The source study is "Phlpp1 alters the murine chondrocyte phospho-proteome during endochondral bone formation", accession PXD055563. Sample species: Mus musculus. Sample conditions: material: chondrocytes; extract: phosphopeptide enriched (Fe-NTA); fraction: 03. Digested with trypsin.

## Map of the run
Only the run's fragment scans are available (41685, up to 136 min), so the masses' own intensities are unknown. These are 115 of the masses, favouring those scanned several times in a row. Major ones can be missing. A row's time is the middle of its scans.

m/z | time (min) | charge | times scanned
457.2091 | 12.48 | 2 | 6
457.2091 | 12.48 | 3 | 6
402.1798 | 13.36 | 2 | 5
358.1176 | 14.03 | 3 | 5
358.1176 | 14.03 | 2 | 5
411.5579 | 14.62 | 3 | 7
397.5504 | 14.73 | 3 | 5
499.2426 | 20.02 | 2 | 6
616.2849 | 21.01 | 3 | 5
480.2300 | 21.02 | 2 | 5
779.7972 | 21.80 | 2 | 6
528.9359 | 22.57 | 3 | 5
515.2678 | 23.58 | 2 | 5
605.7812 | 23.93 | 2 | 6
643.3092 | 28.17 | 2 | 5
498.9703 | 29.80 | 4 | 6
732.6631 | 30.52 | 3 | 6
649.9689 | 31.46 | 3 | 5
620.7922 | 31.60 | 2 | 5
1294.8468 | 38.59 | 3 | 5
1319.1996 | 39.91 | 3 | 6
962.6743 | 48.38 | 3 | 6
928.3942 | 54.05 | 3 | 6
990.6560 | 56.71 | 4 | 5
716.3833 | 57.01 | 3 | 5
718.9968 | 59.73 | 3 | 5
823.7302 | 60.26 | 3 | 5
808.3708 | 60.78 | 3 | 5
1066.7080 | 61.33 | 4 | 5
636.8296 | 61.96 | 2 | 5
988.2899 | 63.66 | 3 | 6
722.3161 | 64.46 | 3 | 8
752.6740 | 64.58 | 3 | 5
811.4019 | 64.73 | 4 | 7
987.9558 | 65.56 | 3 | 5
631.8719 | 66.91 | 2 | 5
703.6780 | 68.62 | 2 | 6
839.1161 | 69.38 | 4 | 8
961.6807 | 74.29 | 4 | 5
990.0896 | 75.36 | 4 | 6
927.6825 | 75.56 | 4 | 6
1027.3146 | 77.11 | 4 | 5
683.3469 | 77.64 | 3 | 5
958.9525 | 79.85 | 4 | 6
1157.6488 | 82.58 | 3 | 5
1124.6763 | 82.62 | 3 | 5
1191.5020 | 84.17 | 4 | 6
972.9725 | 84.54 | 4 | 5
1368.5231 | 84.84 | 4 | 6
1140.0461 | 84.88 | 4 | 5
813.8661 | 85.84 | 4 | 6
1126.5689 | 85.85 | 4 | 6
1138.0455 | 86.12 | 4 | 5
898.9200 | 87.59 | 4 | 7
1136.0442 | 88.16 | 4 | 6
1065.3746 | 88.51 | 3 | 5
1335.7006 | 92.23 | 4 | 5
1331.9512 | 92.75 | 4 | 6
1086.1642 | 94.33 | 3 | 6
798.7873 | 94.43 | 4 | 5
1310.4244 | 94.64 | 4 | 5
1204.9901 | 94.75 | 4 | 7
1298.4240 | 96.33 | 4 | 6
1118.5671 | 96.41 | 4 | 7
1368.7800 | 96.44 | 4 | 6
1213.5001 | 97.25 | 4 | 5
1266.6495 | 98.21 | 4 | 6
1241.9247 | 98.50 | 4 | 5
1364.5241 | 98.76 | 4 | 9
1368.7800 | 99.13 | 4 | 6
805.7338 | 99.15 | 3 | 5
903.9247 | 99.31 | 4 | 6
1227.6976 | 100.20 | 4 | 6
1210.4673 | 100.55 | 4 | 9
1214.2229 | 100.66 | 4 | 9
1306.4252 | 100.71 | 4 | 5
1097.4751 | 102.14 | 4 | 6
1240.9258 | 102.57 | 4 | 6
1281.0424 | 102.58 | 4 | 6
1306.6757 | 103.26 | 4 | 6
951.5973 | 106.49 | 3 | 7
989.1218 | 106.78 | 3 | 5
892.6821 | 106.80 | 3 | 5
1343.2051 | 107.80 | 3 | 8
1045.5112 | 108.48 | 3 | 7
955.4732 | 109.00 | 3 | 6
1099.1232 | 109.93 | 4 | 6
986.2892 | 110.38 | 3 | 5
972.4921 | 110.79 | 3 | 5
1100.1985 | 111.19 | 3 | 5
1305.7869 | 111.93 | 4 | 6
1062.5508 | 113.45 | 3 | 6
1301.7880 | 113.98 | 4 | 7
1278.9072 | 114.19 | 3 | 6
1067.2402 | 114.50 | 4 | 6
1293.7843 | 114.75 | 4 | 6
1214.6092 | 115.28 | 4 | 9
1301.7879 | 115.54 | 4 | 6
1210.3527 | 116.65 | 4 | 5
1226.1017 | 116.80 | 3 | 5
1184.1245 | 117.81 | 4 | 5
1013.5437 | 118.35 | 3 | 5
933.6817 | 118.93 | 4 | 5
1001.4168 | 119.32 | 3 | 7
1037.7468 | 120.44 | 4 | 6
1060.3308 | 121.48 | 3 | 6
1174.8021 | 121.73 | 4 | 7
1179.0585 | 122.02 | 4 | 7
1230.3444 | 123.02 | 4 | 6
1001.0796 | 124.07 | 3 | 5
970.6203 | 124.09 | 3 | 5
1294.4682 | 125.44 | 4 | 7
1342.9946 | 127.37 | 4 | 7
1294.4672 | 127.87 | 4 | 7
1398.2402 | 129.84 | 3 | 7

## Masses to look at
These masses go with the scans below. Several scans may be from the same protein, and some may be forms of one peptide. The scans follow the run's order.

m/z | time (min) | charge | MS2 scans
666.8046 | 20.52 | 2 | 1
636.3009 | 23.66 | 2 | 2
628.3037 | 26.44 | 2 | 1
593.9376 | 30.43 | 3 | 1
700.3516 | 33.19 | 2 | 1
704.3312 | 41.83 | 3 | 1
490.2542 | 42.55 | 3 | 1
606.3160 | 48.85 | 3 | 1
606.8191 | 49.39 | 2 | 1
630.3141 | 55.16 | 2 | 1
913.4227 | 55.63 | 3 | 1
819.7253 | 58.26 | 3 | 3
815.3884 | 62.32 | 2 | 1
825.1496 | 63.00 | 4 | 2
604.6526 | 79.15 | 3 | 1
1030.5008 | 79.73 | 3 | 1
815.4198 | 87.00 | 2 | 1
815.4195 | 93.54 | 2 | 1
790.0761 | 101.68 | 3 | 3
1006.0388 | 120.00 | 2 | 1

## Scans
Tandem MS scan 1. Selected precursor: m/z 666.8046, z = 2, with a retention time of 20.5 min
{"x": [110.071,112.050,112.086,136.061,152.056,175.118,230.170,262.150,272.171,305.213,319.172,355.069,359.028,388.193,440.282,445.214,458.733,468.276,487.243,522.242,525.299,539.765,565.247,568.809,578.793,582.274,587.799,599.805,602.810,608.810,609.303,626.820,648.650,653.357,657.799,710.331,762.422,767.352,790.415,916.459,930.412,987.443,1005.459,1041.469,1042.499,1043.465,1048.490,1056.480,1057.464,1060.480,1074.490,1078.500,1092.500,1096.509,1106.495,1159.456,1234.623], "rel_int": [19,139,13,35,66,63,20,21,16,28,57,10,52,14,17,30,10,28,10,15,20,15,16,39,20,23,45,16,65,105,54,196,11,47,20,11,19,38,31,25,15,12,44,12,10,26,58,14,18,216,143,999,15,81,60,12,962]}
Candidate peptides: {"[+304.2071]-YGQHGS[+79.9663]GSR": "probable, 90%"}
Ions assigned: imm H (110.071) | imm R-NH3 (112.086) | y1 (175.118) | y2 (262.150) | tag ion (305.213) | y3 (319.172) | y4-H3PO4 (388.193) | a1 (440.282) | y5-H3PO4 (445.214) | b6-H3PO4++ (458.733) | b1 (468.276) | b7-H3PO4++ (487.243) | b2 (525.299) | y6-H3PO4 (582.274) | b3 (653.357) | precursor-H2O++ (657.799) | y7-H3PO4 (710.331) | a4 (762.422) | y8-H3PO4 (767.352) | b4 (790.415) | b6-H3PO4 (916.459)

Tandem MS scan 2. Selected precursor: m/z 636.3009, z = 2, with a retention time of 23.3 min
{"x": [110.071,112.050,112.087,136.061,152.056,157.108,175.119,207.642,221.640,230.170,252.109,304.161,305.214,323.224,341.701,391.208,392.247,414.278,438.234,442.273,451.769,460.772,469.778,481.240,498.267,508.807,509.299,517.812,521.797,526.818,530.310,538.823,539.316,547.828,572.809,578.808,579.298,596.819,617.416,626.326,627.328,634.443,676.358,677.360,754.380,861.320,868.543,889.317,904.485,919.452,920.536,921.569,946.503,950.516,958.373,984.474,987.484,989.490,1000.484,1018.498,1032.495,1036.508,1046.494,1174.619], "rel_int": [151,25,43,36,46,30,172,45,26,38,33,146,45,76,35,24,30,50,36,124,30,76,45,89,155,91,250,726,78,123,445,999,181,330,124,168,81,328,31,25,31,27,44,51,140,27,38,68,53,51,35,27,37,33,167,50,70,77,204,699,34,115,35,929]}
Candidate peptides: {"[+304.2071]-SS[+79.9663]SQPPER": "uncertain, 55%", "[+304.2071]-SSS[+79.9663]QPPER": "outside chance, 30%"}
Ions assigned for the leading candidate: imm R-NH3 (112.087) | y1-H2O (157.108) | y1 (175.119) | y2 (304.161) | tag ion (305.214) | b1 (392.247) | y4-NH3 (481.240) | y4 (498.267) | y5 (626.326) | b4-H3PO4 (676.358)

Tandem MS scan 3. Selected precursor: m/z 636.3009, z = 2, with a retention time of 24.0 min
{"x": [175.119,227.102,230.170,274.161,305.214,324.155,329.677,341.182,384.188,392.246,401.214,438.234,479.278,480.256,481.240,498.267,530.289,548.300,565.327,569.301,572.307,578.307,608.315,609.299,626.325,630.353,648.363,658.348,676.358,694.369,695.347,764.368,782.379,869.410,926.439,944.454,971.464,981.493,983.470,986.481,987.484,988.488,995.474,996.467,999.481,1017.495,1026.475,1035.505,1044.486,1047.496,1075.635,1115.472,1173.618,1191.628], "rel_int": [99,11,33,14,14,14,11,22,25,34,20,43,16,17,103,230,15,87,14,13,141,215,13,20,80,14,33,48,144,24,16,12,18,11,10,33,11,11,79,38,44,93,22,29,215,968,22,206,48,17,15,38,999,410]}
Candidate peptides: {"[+304.2071]-SSS[+79.9663]QPPER": "secure, 99%"}
Ions assigned: y1 (175.119) | tag ion (305.214) | y3-NH3 (384.188) | b1 (392.246) | y3 (401.214) | b2 (479.278) | y4-H2O (480.256) | y4-NH3 (481.240) | y4 (498.267) | b3-H3PO4 (548.300) | y5-H2O (608.315) | y5-NH3 (609.299) | y5 (626.325) | b4-H3PO4 (676.358) | y6-H3PO4 (695.347) | y7-H3PO4 (782.379)

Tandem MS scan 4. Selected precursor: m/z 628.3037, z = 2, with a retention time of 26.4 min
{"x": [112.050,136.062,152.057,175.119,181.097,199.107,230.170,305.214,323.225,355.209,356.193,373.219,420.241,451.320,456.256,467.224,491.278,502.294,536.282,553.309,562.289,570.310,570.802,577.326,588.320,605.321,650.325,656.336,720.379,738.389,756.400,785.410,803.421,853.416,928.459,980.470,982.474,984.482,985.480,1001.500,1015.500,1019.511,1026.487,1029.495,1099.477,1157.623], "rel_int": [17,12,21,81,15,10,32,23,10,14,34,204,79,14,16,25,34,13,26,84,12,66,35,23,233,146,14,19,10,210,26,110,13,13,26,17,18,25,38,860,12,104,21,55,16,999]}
Candidate peptides: {"[+304.2071]-DANPT[+79.9663]PTR": "secure, 99%"}
Ions assigned: y1 (175.119) | tag ion (305.214) | y3-H2O (355.209) | y3-NH3 (356.193) | y3 (373.219) | b1 (420.241) | y4-H3PO4 (456.256) | b2 (491.278) | y5-H3PO4 (553.309) | a3 (577.326) | b3 (605.321) | y7-H3PO4 (738.389) | b5-H3PO4 (785.410)

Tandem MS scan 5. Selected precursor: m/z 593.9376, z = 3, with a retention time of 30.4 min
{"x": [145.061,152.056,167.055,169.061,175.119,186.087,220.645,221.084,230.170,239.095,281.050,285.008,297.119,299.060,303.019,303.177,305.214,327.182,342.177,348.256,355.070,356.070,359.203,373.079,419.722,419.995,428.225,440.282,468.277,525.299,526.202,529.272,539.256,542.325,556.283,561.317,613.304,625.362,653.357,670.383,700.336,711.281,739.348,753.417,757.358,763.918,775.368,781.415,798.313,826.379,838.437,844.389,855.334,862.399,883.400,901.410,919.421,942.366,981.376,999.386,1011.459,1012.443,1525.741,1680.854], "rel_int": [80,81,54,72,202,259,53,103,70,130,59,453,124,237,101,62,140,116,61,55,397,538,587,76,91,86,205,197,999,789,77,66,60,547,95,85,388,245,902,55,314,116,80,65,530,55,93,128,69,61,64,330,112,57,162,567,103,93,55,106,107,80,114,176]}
Candidate peptides: {"[+304.2071]-YGQQGSGSGQS[+79.9663]PSR": "secure, 99%"}
Ions assigned: int GS (145.061) | y1 (175.119) | int GQ (186.087) | tag ion (305.214) | y3-NH3 (342.177) | y3 (359.203) | y4-H3PO4 (428.225) | a1 (440.282) | b1 (468.277) | b2 (525.299) | y4 (526.202) | y5-H3PO4 (556.283) | y6-H3PO4 (613.304) | a3 (625.362) | b3 (653.357) | y7-H3PO4 (700.336) | y6 (711.281) | a4 (753.417) | y8-H3PO4 (757.358) | b4 (781.415) | y7 (798.313) | b5 (838.437) | y9-H3PO4 (844.389) | y8 (855.334) | y10-H3PO4 (901.410) | y9 (942.366) | y10-H2O (981.376) | y10 (999.386)

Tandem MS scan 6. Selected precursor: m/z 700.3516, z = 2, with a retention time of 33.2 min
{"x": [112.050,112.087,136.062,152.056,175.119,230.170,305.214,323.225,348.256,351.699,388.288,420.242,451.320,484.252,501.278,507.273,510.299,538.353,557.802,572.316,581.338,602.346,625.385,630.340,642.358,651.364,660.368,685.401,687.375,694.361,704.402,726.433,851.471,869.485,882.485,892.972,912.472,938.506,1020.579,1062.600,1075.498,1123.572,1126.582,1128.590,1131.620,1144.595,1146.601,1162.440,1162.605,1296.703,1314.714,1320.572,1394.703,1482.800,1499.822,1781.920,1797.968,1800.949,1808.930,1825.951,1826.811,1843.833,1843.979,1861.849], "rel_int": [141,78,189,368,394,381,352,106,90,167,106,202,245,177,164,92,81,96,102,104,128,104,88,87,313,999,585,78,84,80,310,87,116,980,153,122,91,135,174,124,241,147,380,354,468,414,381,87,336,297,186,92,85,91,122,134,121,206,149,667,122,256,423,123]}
Candidate peptides: {"[+304.2071]-DSS[+79.9663]TSSK[+304.2071]": "probable, 85%"}
Ions assigned: tag ion (305.214) | b1 (420.242) | y1 (451.320) | b2 (507.273) | y2 (538.353) | y3 (625.385) | precursor-H3PO4++ (651.364) | y4 (726.433) | y6-H3PO4 (882.485)

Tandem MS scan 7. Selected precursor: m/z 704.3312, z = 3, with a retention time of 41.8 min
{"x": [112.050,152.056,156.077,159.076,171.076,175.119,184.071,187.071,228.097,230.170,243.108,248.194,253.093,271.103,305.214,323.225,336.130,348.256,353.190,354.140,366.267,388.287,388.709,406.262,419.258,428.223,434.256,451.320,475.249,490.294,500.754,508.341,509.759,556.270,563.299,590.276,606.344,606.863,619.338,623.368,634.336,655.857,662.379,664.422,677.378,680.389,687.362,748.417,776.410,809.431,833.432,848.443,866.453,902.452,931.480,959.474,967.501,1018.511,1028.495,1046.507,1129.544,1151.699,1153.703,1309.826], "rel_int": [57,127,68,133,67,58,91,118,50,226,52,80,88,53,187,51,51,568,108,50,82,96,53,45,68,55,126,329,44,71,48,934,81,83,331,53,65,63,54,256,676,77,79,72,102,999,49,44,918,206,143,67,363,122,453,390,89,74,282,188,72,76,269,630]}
Candidate peptides: {"[+304.2071]-EEAAAGS[+79.9663]GSTGEGDGK[+304.2071]": "favoured, 70%", "[+304.2071]-EEAAAGSGS[+79.9663]TGEGDGK[+304.2071]": "outside chance, 25%"}
Ions assigned for the leading candidate: int TG (159.076) | int GE (187.071) | tag ion (305.214) | a1 (406.262) | b1 (434.256) | y1 (451.320) | y7-H2O++ (475.249) | y2 (508.341) | b2 (563.299) | a3 (606.344) | y3 (623.368) | b3 (634.336) | y4-H2O (662.379) | y4 (680.389) | b4-H2O (687.362) | a5 (748.417) | b5 (776.410) | y5 (809.431) | b6 (833.432) | y6-H2O (848.443) | y6 (866.453) | b7-H3PO4 (902.452) | b8-H3PO4 (959.474) | y7 (967.501) | b9-H3PO4 (1046.507)

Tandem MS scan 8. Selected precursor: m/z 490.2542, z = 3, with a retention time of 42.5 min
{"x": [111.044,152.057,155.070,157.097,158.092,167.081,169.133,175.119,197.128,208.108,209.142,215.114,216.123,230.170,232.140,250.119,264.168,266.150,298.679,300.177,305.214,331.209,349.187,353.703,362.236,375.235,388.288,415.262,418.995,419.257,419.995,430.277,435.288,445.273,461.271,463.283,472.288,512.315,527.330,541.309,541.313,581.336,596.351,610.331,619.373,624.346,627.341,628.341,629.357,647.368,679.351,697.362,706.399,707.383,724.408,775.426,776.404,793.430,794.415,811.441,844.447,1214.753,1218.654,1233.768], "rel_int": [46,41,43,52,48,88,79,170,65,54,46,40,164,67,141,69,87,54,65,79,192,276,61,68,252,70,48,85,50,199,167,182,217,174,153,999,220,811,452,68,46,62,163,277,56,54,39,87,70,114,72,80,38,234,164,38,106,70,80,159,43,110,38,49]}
Candidate peptides: {"[+304.2071]-GTPSQS[+79.9663]PVVGR": "secure, 99%"}
Ions assigned: int VG (157.097) | y1-NH3 (158.092) | int PV-CO (169.133) | y1 (175.119) | int PV (197.128) | y2-NH3 (215.114) | y2 (232.140) | y5++ (264.168) | y6-H3PO4++ (298.679) | tag ion (305.214) | y3 (331.209) | b1 (362.236) | y4 (430.277) | a2 (435.288) | b2-H2O (445.273) | b2 (463.283) | y5 (527.330) | y6-H3PO4 (596.351) | a4 (619.373) | b4-H2O (629.357) | b4 (647.368) | y7-H3PO4 (724.408) | b5 (775.426) | y8-H3PO4 (811.441) | b6-H3PO4 (844.447)

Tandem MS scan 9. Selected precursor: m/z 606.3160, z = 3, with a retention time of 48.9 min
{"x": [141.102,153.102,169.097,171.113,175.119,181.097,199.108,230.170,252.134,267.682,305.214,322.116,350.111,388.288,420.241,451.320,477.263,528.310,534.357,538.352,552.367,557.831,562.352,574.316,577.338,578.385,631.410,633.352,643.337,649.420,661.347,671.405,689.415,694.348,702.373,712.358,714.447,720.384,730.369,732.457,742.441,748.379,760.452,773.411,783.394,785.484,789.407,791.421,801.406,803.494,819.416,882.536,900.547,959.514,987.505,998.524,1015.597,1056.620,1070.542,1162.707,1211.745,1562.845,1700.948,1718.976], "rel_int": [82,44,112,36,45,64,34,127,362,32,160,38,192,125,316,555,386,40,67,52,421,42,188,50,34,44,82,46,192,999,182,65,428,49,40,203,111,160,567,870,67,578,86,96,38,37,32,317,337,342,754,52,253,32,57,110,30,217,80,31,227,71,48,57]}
Candidate peptides: {"[+304.2071]-DGPSSAPAT[+79.9663]PTK[+304.2071]": "secure, 99%"}
Ions assigned: int AP-CO (141.102) | int AP (169.097) | int PT-CO (171.113) | int PT-H2O (181.097) | int PT (199.108) | y2-H2O++ (267.682) | tag ion (305.214) | int PAT[+79.9663] (350.111) | b1 (420.241) | y1 (451.320) | b2 (477.263) | y2-H2O (534.357) | y2 (552.367) | b3 (574.316) | y3-H2O (631.410) | a4 (633.352) | b4-H2O (643.337) | y3 (649.420) | b4 (661.347) | a5 (720.384) | b5-H2O (730.369) | y4-H3PO4 (732.457) | b5 (748.379) | a6 (791.421) | b6-H2O (801.406) | y5-H3PO4 (803.494) | b6 (819.416) | y6-H3PO4 (900.547) | a8 (959.514) | b8 (987.505) | y6 (998.524) | b9-H3PO4 (1070.542)

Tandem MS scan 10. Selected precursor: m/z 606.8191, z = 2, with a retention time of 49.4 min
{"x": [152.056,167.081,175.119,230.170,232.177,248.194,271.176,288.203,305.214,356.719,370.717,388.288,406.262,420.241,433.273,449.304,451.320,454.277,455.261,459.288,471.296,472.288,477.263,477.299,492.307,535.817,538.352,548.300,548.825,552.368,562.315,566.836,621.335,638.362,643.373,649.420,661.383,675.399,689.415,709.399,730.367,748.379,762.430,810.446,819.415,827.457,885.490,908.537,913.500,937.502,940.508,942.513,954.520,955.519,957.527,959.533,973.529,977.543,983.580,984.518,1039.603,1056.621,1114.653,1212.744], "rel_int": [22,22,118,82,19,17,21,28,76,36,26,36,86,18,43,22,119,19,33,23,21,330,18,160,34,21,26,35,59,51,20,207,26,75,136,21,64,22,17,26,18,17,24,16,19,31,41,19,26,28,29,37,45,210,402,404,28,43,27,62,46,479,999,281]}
Candidate peptides: {"[+304.2071]-TAPS[+79.9663]PSLR": "secure, 99%"}
Ions assigned: y1 (175.119) | y2-NH3 (271.176) | y2 (288.203) | tag ion (305.214) | b1 (406.262) | a2 (449.304) | y4-H2O (454.277) | y4-NH3 (455.261) | b2-H2O (459.288) | y4 (472.288) | b2 (477.299) | y6-H3PO4 (638.362) | b4-H3PO4 (643.373) | y7-H3PO4 (709.399) | b6-H3PO4 (827.457)

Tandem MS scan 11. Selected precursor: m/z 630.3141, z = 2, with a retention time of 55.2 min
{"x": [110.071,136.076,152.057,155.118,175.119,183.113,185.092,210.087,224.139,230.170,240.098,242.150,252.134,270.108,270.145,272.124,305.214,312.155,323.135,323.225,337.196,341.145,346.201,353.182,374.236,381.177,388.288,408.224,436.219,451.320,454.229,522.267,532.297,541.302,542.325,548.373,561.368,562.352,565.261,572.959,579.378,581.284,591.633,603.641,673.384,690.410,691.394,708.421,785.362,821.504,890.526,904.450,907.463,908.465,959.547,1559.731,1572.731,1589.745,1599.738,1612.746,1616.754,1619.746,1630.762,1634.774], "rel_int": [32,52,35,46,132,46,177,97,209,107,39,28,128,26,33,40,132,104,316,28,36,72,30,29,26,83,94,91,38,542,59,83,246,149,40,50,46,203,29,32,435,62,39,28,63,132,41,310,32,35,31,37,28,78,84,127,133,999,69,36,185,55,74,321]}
Candidate peptides: {"[+42.0106]-AASS[+79.9663]LEQK[+304.2071]": "probable, 95%"}
Ions assigned: b2 (185.092) | b3 (272.124) | tag ion (305.214) | b4-H3PO4 (341.145) | y1 (451.320) | b5-H3PO4 (454.229) | y2-H2O (561.368) | y2-NH3 (562.352) | y2 (579.378) | y3-H2O (690.410) | y3-NH3 (691.394) | y3 (708.421) | y4 (821.504) | y5-H3PO4 (890.526)

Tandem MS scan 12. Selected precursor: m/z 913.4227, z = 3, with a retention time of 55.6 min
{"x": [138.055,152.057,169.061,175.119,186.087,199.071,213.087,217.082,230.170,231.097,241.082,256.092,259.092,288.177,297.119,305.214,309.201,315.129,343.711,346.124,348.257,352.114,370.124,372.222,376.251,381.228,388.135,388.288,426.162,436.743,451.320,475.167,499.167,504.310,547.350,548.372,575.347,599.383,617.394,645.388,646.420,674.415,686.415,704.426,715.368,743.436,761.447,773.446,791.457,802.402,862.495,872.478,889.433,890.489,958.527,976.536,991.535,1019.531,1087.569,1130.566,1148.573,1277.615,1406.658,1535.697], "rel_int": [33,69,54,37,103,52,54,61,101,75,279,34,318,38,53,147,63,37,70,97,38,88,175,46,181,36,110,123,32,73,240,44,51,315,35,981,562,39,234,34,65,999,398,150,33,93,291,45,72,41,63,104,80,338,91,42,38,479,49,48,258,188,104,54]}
Candidate peptides: {"[+304.2071]-AQAVSEEEEEEEGQSSS[+79.9663]PK[+304.2071]": "secure, 99%"}
Ions assigned: int GQ (186.087) | int SE-H2O (199.071) | int SE (217.082) | int EE-CO (231.097) | int EE-H2O (241.082) | int EE (259.092) | int EGQ-H2O (297.119) | tag ion (305.214) | y3-H3PO4++ (309.201) | int EGQ (315.129) | int SEE (346.124) | a1 (348.257) | int EEE-H2O (370.124) | b1 (376.251) | int EEE (388.135) | y1 (451.320) | int SEEE (475.167) | b2 (504.310) | a3 (547.350) | y2 (548.372) | b3 (575.347) | y3-H3PO4 (617.394) | a4 (646.420) | b4 (674.415) | y4-H3PO4 (704.426) | y3 (715.368) | b5-H2O (743.436) | b5 (761.447) | y5-H3PO4 (791.457) | y4 (802.402) | a6 (862.495) | b6-H2O (872.478) | y5 (889.433) | b6 (890.489) | y7-H3PO4 (976.536) | a7 (991.535) | b7 (1019.531) | b8-H2O (1130.566) | b8 (1148.573) | b9 (1277.615) | b10 (1406.658) | b11 (1535.697)

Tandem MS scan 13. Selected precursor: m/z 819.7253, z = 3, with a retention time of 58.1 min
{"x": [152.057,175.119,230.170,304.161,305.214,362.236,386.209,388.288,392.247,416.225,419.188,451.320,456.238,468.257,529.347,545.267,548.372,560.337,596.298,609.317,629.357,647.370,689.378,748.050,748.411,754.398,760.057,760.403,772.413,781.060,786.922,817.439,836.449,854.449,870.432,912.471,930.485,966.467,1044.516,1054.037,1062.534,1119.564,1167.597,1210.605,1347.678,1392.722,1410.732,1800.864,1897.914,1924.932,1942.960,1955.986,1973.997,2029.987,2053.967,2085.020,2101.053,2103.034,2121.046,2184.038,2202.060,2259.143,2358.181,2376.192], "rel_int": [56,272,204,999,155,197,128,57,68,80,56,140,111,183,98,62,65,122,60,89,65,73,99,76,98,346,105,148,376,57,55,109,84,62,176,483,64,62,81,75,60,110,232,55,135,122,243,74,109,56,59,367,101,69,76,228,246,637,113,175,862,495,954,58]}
Candidate peptides: {"[+304.2071]-ETAGSTN[+0.9840]S[+79.9663]RPSIPVEESPGR selected as M+1": "uncertain, 50%"}
Ions assigned: y1 (175.119) | tag ion (305.214) | y4 (416.225) | y5 (545.267) | b9-H3PO4++ (596.298) | y8 (870.432) | b7 (966.467) | y11 (1167.597) | y13-H3PO4 (1392.722) | y19-H3PO4 (1924.932) | b16-H3PO4 (1942.960) | b17-H3PO4 (2029.987)

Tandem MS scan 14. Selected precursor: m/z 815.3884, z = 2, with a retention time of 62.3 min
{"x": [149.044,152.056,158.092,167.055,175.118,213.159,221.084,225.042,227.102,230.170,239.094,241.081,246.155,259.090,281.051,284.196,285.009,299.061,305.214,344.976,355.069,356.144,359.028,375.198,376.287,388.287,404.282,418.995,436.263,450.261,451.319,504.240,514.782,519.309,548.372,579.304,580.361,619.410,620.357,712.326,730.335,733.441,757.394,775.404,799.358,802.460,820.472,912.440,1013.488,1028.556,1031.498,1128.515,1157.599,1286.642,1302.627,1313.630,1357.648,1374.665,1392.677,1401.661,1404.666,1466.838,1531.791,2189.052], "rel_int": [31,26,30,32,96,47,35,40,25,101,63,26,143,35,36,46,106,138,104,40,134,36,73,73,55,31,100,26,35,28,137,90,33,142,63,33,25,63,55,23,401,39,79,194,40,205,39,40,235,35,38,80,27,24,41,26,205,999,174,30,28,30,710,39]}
Candidate peptides: {"[+304.2071]-VDTLS[+79.9663]PEEEAR": "secure, 99%"}
Ions assigned: y1-NH3 (158.092) | y1 (175.118) | y2 (246.155) | tag ion (305.214) | int PEE (356.144) | y3 (375.198) | a1 (376.287) | b1 (404.282) | y4 (504.240) | b2 (519.309) | b3 (620.357) | y6-H2O (712.326) | y6 (730.335) | b4 (733.441) | y7-H3PO4 (799.358) | b5-H3PO4 (802.460) | y8-H3PO4 (912.440) | y9-H3PO4 (1013.488) | b7-H3PO4 (1028.556) | y10-H3PO4 (1128.515) | b8-H3PO4 (1157.599) | b9-H3PO4 (1286.642)

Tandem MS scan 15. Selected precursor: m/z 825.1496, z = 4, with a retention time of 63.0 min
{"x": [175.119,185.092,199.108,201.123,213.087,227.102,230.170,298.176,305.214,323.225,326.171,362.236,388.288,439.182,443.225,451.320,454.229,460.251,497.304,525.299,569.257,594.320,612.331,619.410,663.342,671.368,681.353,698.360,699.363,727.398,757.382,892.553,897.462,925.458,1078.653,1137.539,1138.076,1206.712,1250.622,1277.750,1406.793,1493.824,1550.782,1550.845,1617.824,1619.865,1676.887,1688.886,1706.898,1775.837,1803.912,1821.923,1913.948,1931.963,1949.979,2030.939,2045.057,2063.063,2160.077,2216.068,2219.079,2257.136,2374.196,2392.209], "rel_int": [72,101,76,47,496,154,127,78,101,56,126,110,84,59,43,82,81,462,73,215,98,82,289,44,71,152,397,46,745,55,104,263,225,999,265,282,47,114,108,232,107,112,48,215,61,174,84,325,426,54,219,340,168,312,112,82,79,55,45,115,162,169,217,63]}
Candidate peptides: {"[+304.2071]-GYSSPEPDIQDSS[+79.9663]GSEAQSVK[+304.2071]PSTR": "probable, 90%", "[+304.2071]-GYSSPEPDIQDS[+79.9663]SGSEAQSVK[+304.2071]PSTR": "outside chance, 10%"}
Ions assigned for the leading candidate: y1 (175.119) | int SP (185.092) | int PE-CO (199.108) | int PD (213.087) | int PE (227.102) | tag ion (305.214) | int PDI (326.171) | b1 (362.236) | int PEPD (439.182) | y4-NH3 (443.225) | int PDIQ (454.229) | y4 (460.251) | a2 (497.304) | b2 (525.299) | int PDIQD (569.257) | b3-H2O (594.320) | b3 (612.331) | int SVK[+304.2071] (619.410) | a4 (671.368) | b4-H2O (681.353) | b4 (699.363) | y5 (892.553) | a6 (897.462) | b6 (925.458) | y7 (1078.653) | b8 (1137.539) | y19-H3PO4++ (1138.076) | y8 (1206.712) | b9 (1250.622) | y9 (1277.750) | y10 (1406.793) | y11 (1493.824) | y12 (1550.845) | y13-H3PO4 (1619.865) | y14-H3PO4 (1706.898) | y15-H3PO4 (1821.923) | y16-H3PO4 (1949.979) | y16-NH3 (2030.939) | y17-H3PO4 (2063.063)

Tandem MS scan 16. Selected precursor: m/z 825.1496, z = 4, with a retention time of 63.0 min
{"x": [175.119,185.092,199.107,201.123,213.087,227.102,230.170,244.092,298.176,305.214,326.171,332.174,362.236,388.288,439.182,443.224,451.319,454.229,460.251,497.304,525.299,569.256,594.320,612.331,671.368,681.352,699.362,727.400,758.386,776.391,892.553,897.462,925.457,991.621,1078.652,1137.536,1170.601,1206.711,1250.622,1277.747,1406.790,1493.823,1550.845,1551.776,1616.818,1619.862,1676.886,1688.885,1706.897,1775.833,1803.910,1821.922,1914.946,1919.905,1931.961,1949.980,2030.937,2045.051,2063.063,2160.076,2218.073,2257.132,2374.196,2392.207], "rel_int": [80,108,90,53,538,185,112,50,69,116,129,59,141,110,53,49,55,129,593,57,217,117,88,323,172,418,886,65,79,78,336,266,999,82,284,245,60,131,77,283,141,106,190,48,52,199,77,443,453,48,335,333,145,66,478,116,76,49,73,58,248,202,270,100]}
The same precursor as scan 15 and at about the same time. Recurring here: scan 15's y4, y5, y7, y8, y9, y10, y11 and y12.
Candidate peptides: {"[+304.2071]-GYSSPEPDIQDSS[+79.9663]GSEAQSVK[+304.2071]PSTR": "probable, 90%", "[+304.2071]-GYSSPEPDIQDS[+79.9663]SGSEAQSVK[+304.2071]PSTR": "outside chance, 10%"}
Ions assigned for the leading candidate: y1 (175.119) | int SP (185.092) | int PE-CO (199.107) | int PD (213.087) | int PE (227.102) | int QD (244.092) | tag ion (305.214) | int PDI (326.171) | b1 (362.236) | int PEPD (439.182) | y4-NH3 (443.224) | int PDIQ (454.229) | y4 (460.251) | a2 (497.304) | b2 (525.299) | int PDIQD (569.256) | b3-H2O (594.320) | b3 (612.331) | a4 (671.368) | b4-H2O (681.352) | b4 (699.362) | y5 (892.553) | a6 (897.462) | b6 (925.457) | y6 (991.621) | y7 (1078.652) | b8 (1137.536) | y8 (1206.711) | b9 (1250.622) | y9 (1277.747) | y10 (1406.790) | y11 (1493.823) | y12 (1550.845) | y13-H3PO4 (1619.862) | y14-H3PO4 (1706.897) | y15-H3PO4 (1821.922) | y15 (1919.905) | y16-H3PO4 (1949.980) | y16-NH3 (2030.937) | y17-H3PO4 (2063.063)

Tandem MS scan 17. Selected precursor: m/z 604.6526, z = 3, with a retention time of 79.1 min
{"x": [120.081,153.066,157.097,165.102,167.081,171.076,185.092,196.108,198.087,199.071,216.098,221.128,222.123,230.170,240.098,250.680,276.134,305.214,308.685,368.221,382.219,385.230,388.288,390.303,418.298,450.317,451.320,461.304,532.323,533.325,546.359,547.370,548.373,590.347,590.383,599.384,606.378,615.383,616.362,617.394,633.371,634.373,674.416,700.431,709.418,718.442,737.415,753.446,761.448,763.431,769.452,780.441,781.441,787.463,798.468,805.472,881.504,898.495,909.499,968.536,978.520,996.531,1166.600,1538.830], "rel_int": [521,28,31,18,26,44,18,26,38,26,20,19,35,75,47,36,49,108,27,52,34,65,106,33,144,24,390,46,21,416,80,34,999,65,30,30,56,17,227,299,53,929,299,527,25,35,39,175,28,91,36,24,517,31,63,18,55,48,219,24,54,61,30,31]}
Candidate peptides: {"[+304.2071]-LDTFQSTS[+79.9663]PK[+304.2071]": "probable, 95%"}
Ions assigned: imm F (120.081) | int QS-H2O (198.087) | int QS (216.098) | int FQ (276.134) | tag ion (305.214) | a1 (390.303) | b1 (418.298) | y1 (451.320) | b2 (533.325) | y2 (548.373) | a3 (606.378) | b3-H2O (616.362) | y3-H3PO4 (617.394) | b3 (634.373) | y4-H3PO4 (718.442) | a4 (753.446) | b4-H2O (763.431) | b4 (781.441) | y5-H3PO4 (805.472) | a5 (881.504) | b5 (909.499) | a6 (968.536) | b6-H2O (978.520) | b6 (996.531) | b8-H3PO4 (1166.600)

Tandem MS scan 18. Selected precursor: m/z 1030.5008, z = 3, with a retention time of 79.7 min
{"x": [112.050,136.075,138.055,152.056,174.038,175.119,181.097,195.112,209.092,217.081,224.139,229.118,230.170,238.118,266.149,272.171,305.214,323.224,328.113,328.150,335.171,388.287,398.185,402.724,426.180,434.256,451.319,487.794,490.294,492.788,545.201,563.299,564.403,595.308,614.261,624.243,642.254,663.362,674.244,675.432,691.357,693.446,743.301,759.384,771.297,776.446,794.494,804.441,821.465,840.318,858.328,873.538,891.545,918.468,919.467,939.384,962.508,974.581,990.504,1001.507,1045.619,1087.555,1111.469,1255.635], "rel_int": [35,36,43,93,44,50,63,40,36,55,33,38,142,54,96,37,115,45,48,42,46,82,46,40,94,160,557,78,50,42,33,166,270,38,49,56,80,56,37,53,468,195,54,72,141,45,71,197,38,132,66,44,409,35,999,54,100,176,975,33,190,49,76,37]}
Candidate peptides: {"[+304.2071]-EEQIDAPPAC[+57.0215]SEESVAT[+79.9663]PTEIK[+304.2071]": "secure, 99%"}
Ions assigned: int PP (195.112) | int SE (217.081) | int ID (229.118) | int APP (266.149) | tag ion (305.214) | int PTE (328.150) | int PPAC[+57.0215] (426.180) | b1 (434.256) | y1 (451.319) | y6-H3PO4++ (487.794) | int PAC[+57.0215]SE (545.201) | b2 (563.299) | y2 (564.403) | int PPAC[+57.0215]SE (642.254) | a3 (663.362) | int PAC[+57.0215]SEE (674.244) | y3-H2O (675.432) | b3 (691.357) | y3 (693.446) | a4 (776.446) | y4 (794.494) | b4 (804.441) | y5-H2O (873.538) | y5 (891.545) | b5 (919.467) | a6 (962.508) | y6-H3PO4 (974.581) | b6 (990.504) | y16-H3PO4++ (1001.507) | y7-H3PO4 (1045.619) | b7 (1087.555) | b9 (1255.635)

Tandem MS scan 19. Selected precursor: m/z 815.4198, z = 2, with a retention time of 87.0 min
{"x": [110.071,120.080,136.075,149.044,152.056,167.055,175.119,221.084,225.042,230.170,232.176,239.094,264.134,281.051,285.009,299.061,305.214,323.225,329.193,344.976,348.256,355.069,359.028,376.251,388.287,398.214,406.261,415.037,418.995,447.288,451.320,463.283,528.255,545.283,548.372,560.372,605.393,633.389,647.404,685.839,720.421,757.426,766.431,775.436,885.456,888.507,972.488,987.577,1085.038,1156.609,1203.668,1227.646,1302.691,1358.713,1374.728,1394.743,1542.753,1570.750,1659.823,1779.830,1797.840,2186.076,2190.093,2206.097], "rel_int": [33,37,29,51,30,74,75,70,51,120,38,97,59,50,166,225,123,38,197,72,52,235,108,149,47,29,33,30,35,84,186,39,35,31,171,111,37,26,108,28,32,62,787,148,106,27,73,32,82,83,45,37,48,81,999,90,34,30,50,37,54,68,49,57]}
Candidate peptides: {"[+304.2071]-AALSPGSVFS[+79.9663]PGR": "secure, 99%"}
Ions assigned: imm F (120.080) | y1 (175.119) | tag ion (305.214) | y3 (329.193) | a1 (348.256) | b1 (376.251) | y4-H3PO4 (398.214) | b2 (447.288) | y5-H3PO4 (545.283) | b3 (560.372) | b4 (647.404) | precursor-H3PO4++ (766.431) | y9-H3PO4 (885.456) | b7 (888.507) | y10-H3PO4 (972.488) | b8 (987.577) | y12-H3PO4 (1156.609) | b10-H3PO4 (1203.668)

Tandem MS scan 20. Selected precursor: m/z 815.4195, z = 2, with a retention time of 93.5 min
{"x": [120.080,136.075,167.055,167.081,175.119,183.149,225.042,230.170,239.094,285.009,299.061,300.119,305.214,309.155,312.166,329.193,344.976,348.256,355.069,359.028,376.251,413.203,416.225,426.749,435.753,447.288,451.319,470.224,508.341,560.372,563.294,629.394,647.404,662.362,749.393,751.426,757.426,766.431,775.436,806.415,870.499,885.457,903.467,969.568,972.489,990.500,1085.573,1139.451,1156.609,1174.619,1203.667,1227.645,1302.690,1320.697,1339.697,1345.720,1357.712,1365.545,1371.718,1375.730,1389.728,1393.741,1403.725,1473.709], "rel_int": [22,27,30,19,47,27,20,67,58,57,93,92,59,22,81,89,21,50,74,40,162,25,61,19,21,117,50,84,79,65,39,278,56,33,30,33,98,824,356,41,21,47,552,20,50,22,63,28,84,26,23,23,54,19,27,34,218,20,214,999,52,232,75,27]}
Same precursor as scan 19, but 7 min later. A modification may sit on another residue here, which would move the fragments between the two sites. The peaks in common include scan 19's b1, b2, b3, y1 and y3.
Candidate peptides: {"[+304.2071]-AALS[+79.9663]PGSVFSPGR": "secure, 99%"}
Ions assigned: imm F (120.080) | y1 (175.119) | tag ion (305.214) | y3-NH3 (312.166) | y3 (329.193) | a1 (348.256) | b1 (376.251) | y4 (416.225) | b2 (447.288) | b3 (560.372) | y5 (563.294) | b4-H3PO4 (629.394) | y6 (662.362) | y7 (749.393) | precursor-H3PO4++ (766.431) | y8 (806.415) | b7-H3PO4 (870.499) | y9-H2O (885.457) | y9 (903.467) | b8-H3PO4 (969.568) | y10-H3PO4 (972.489) | y11-H3PO4 (1085.573) | y12-H3PO4 (1156.609) | b10-H3PO4 (1203.667)

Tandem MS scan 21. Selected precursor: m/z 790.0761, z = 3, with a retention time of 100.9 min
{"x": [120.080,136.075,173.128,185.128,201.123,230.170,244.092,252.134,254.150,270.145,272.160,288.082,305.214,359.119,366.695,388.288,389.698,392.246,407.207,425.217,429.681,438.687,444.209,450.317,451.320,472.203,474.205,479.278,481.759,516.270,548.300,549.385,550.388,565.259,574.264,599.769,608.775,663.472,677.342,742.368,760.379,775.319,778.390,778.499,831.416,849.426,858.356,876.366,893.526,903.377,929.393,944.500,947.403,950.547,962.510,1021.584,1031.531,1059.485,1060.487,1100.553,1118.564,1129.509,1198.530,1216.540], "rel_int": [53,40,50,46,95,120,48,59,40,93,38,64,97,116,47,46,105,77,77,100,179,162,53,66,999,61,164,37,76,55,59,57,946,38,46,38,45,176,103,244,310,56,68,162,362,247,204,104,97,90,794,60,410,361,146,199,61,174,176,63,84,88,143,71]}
Candidate peptides: {"[+304.2071]-SSS[+79.9663]ETALSSLAGDDIVK[+304.2071]": "favoured, 70%", "[+304.2071]-SS[+79.9663]SETALSSLAGDDIVK[+304.2071]": "outside chance, 25%"}
Ions assigned for the leading candidate: int LS-CO (173.128) | int AL (185.128) | int LS (201.123) | int AGD (244.092) | int ALS-H2O (254.150) | int ALS (272.160) | int GDD (288.082) | tag ion (305.214) | int AGDD (359.119) | b1 (392.246) | y1 (451.320) | b2 (479.278) | b3-H3PO4 (548.300) | y2 (550.388) | y3 (663.472) | b4-H3PO4 (677.342) | b4 (775.319) | b5-H3PO4 (778.390) | y4 (778.499) | b6-H3PO4 (849.426) | b5-H2O (858.356) | b5 (876.366) | y5 (893.526) | b6-H2O (929.393) | b6 (947.403) | y6 (950.547) | b7-H3PO4 (962.510) | y7 (1021.584) | b7 (1060.487) | b8-H2O (1129.509) | b9-H2O (1216.540)

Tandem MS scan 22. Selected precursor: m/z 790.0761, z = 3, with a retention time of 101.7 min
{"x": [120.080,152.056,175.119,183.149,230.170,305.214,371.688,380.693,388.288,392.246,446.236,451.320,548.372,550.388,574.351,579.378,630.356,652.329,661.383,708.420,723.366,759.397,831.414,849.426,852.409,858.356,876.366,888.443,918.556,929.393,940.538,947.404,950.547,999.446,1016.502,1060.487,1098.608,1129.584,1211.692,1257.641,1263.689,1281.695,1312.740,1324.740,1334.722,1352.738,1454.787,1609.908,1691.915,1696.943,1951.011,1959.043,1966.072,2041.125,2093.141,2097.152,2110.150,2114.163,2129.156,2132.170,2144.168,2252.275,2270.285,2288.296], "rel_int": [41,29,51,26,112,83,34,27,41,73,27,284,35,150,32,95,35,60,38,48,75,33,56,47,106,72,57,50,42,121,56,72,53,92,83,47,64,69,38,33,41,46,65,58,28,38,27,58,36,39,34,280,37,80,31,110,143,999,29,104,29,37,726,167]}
Candidate peptides: {"[+304.2071]-SSS[+79.9663]ETALSSLAGDDIVK[+304.2071]": "uncertain, 55%", "[+304.2071]-SS[+79.9663]SETALSSLAGDDIVK[+304.2071]": "outside chance, 35%"}
Ions assigned for the leading candidate: tag ion (305.214) | b1 (392.246) | y1 (451.320) | y2 (550.388) | b6-H3PO4 (849.426) | b5-H2O (858.356) | b5 (876.366) | b6-H2O (929.393) | b6 (947.404) | y6 (950.547) | b7 (1060.487)

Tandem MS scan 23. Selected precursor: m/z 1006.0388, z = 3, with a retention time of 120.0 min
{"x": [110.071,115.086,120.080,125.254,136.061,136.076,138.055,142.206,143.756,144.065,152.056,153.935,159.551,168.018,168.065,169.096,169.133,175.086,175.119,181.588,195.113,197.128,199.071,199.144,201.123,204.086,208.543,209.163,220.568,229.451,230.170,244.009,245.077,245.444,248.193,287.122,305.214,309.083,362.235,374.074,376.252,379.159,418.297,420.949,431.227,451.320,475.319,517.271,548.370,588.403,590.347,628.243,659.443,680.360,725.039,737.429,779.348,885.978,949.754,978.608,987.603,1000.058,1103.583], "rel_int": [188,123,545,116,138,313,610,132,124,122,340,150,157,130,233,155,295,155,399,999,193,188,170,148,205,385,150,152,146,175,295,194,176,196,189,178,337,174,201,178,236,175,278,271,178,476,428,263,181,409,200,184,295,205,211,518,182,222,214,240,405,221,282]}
Candidate peptides: no reliable match

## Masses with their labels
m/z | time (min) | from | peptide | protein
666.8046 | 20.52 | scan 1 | [+304.2071]-YGQHGS[+79.9663]GSR | HRNR of Homo sapiens, a contaminant
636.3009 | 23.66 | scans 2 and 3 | [+304.2071]-SSS[+79.9663]QPPER | Itpkb
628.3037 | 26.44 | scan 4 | [+304.2071]-DANPT[+79.9663]PTR | Osbpl8
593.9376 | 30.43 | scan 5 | [+304.2071]-YGQQGSGSGQS[+79.9663]PSR | HRNR of Homo sapiens, a contaminant
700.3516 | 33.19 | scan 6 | [+304.2071]-DSS[+79.9663]TSSK[+304.2071] | Osbpl8
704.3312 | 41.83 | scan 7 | [+304.2071]-EEAAAGS[+79.9663]GSTGEGDGK[+304.2071] (site uncertain) | Psmd3
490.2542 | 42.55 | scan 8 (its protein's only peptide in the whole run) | [+304.2071]-GTPSQS[+79.9663]PVVGR | Agfg1 (rests on one peptide)
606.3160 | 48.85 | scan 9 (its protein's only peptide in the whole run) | [+304.2071]-DGPSSAPAT[+79.9663]PTK[+304.2071] | Vcpip1 (rests on one peptide)
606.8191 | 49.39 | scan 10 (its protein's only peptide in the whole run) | [+304.2071]-TAPS[+79.9663]PSLR | Sgo2a (rests on one peptide)
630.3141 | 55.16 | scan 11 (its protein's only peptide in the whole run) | [+42.0106]-AASS[+79.9663]LEQK[+304.2071] | Map2k7 (rests on one peptide)
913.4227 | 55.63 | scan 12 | [+304.2071]-AQAVSEEEEEEEGQSSS[+79.9663]PK[+304.2071] | Ddx24
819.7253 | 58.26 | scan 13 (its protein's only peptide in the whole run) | [+304.2071]-ETAGSTN[+0.9840]S[+79.9663]RPSIPVEESPGR selected as M+1 (uncertain) | Cnnm3, if the peptide is right (rests on one peptide)
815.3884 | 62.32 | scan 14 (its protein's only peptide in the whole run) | [+304.2071]-VDTLS[+79.9663]PEEEAR | Cgref1 (rests on one peptide)
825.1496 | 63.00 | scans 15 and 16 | [+304.2071]-GYSSPEPDIQDSS[+79.9663]GSEAQSVK[+304.2071]PSTR (site uncertain) | Osbpl8
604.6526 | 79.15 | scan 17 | [+304.2071]-LDTFQSTS[+79.9663]PK[+304.2071] | Ddx24
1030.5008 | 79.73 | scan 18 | [+304.2071]-EEQIDAPPAC[+57.0215]SEESVAT[+79.9663]PTEIK[+304.2071] | Pcf11
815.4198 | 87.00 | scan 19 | [+304.2071]-AALSPGSVFS[+79.9663]PGR | Itpkb
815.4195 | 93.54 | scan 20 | [+304.2071]-AALS[+79.9663]PGSVFSPGR | Itpkb
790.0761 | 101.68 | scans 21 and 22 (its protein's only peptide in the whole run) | [+304.2071]-SSS[+79.9663]ETALSSLAGDDIVK[+304.2071] (site uncertain) | Cdr2 (rests on one peptide)
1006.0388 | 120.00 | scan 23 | unlabelled | -

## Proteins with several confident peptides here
- Scans 1 and 5: 2 peptides of Hornerin (HRNR, Q86YZ3, Homo sapiens), a common contaminant. These scans cover residues 283-291 and 649-662 of its 2850 residues.
- Scans 2, 3, 19 and 20: 2 peptides of Kinase (Itpkb, B2RXC2). These scans cover residues 39-51 and 187-194 of its 942 residues.
- Scans 4, 6, 15 and 16: 3 peptides of Oxysterol-binding protein-related protein 8 (Osbpl8, B9EJ86). These scans cover residues 50-57, 108-114 and 796-820 of its 889 residues.
- Scans 12 and 17: 2 peptides of ATP-dependent RNA helicase DDX24 (Ddx24, Q9ESV0). These scans cover residues 76-94 and 163-172 of its 857 residues.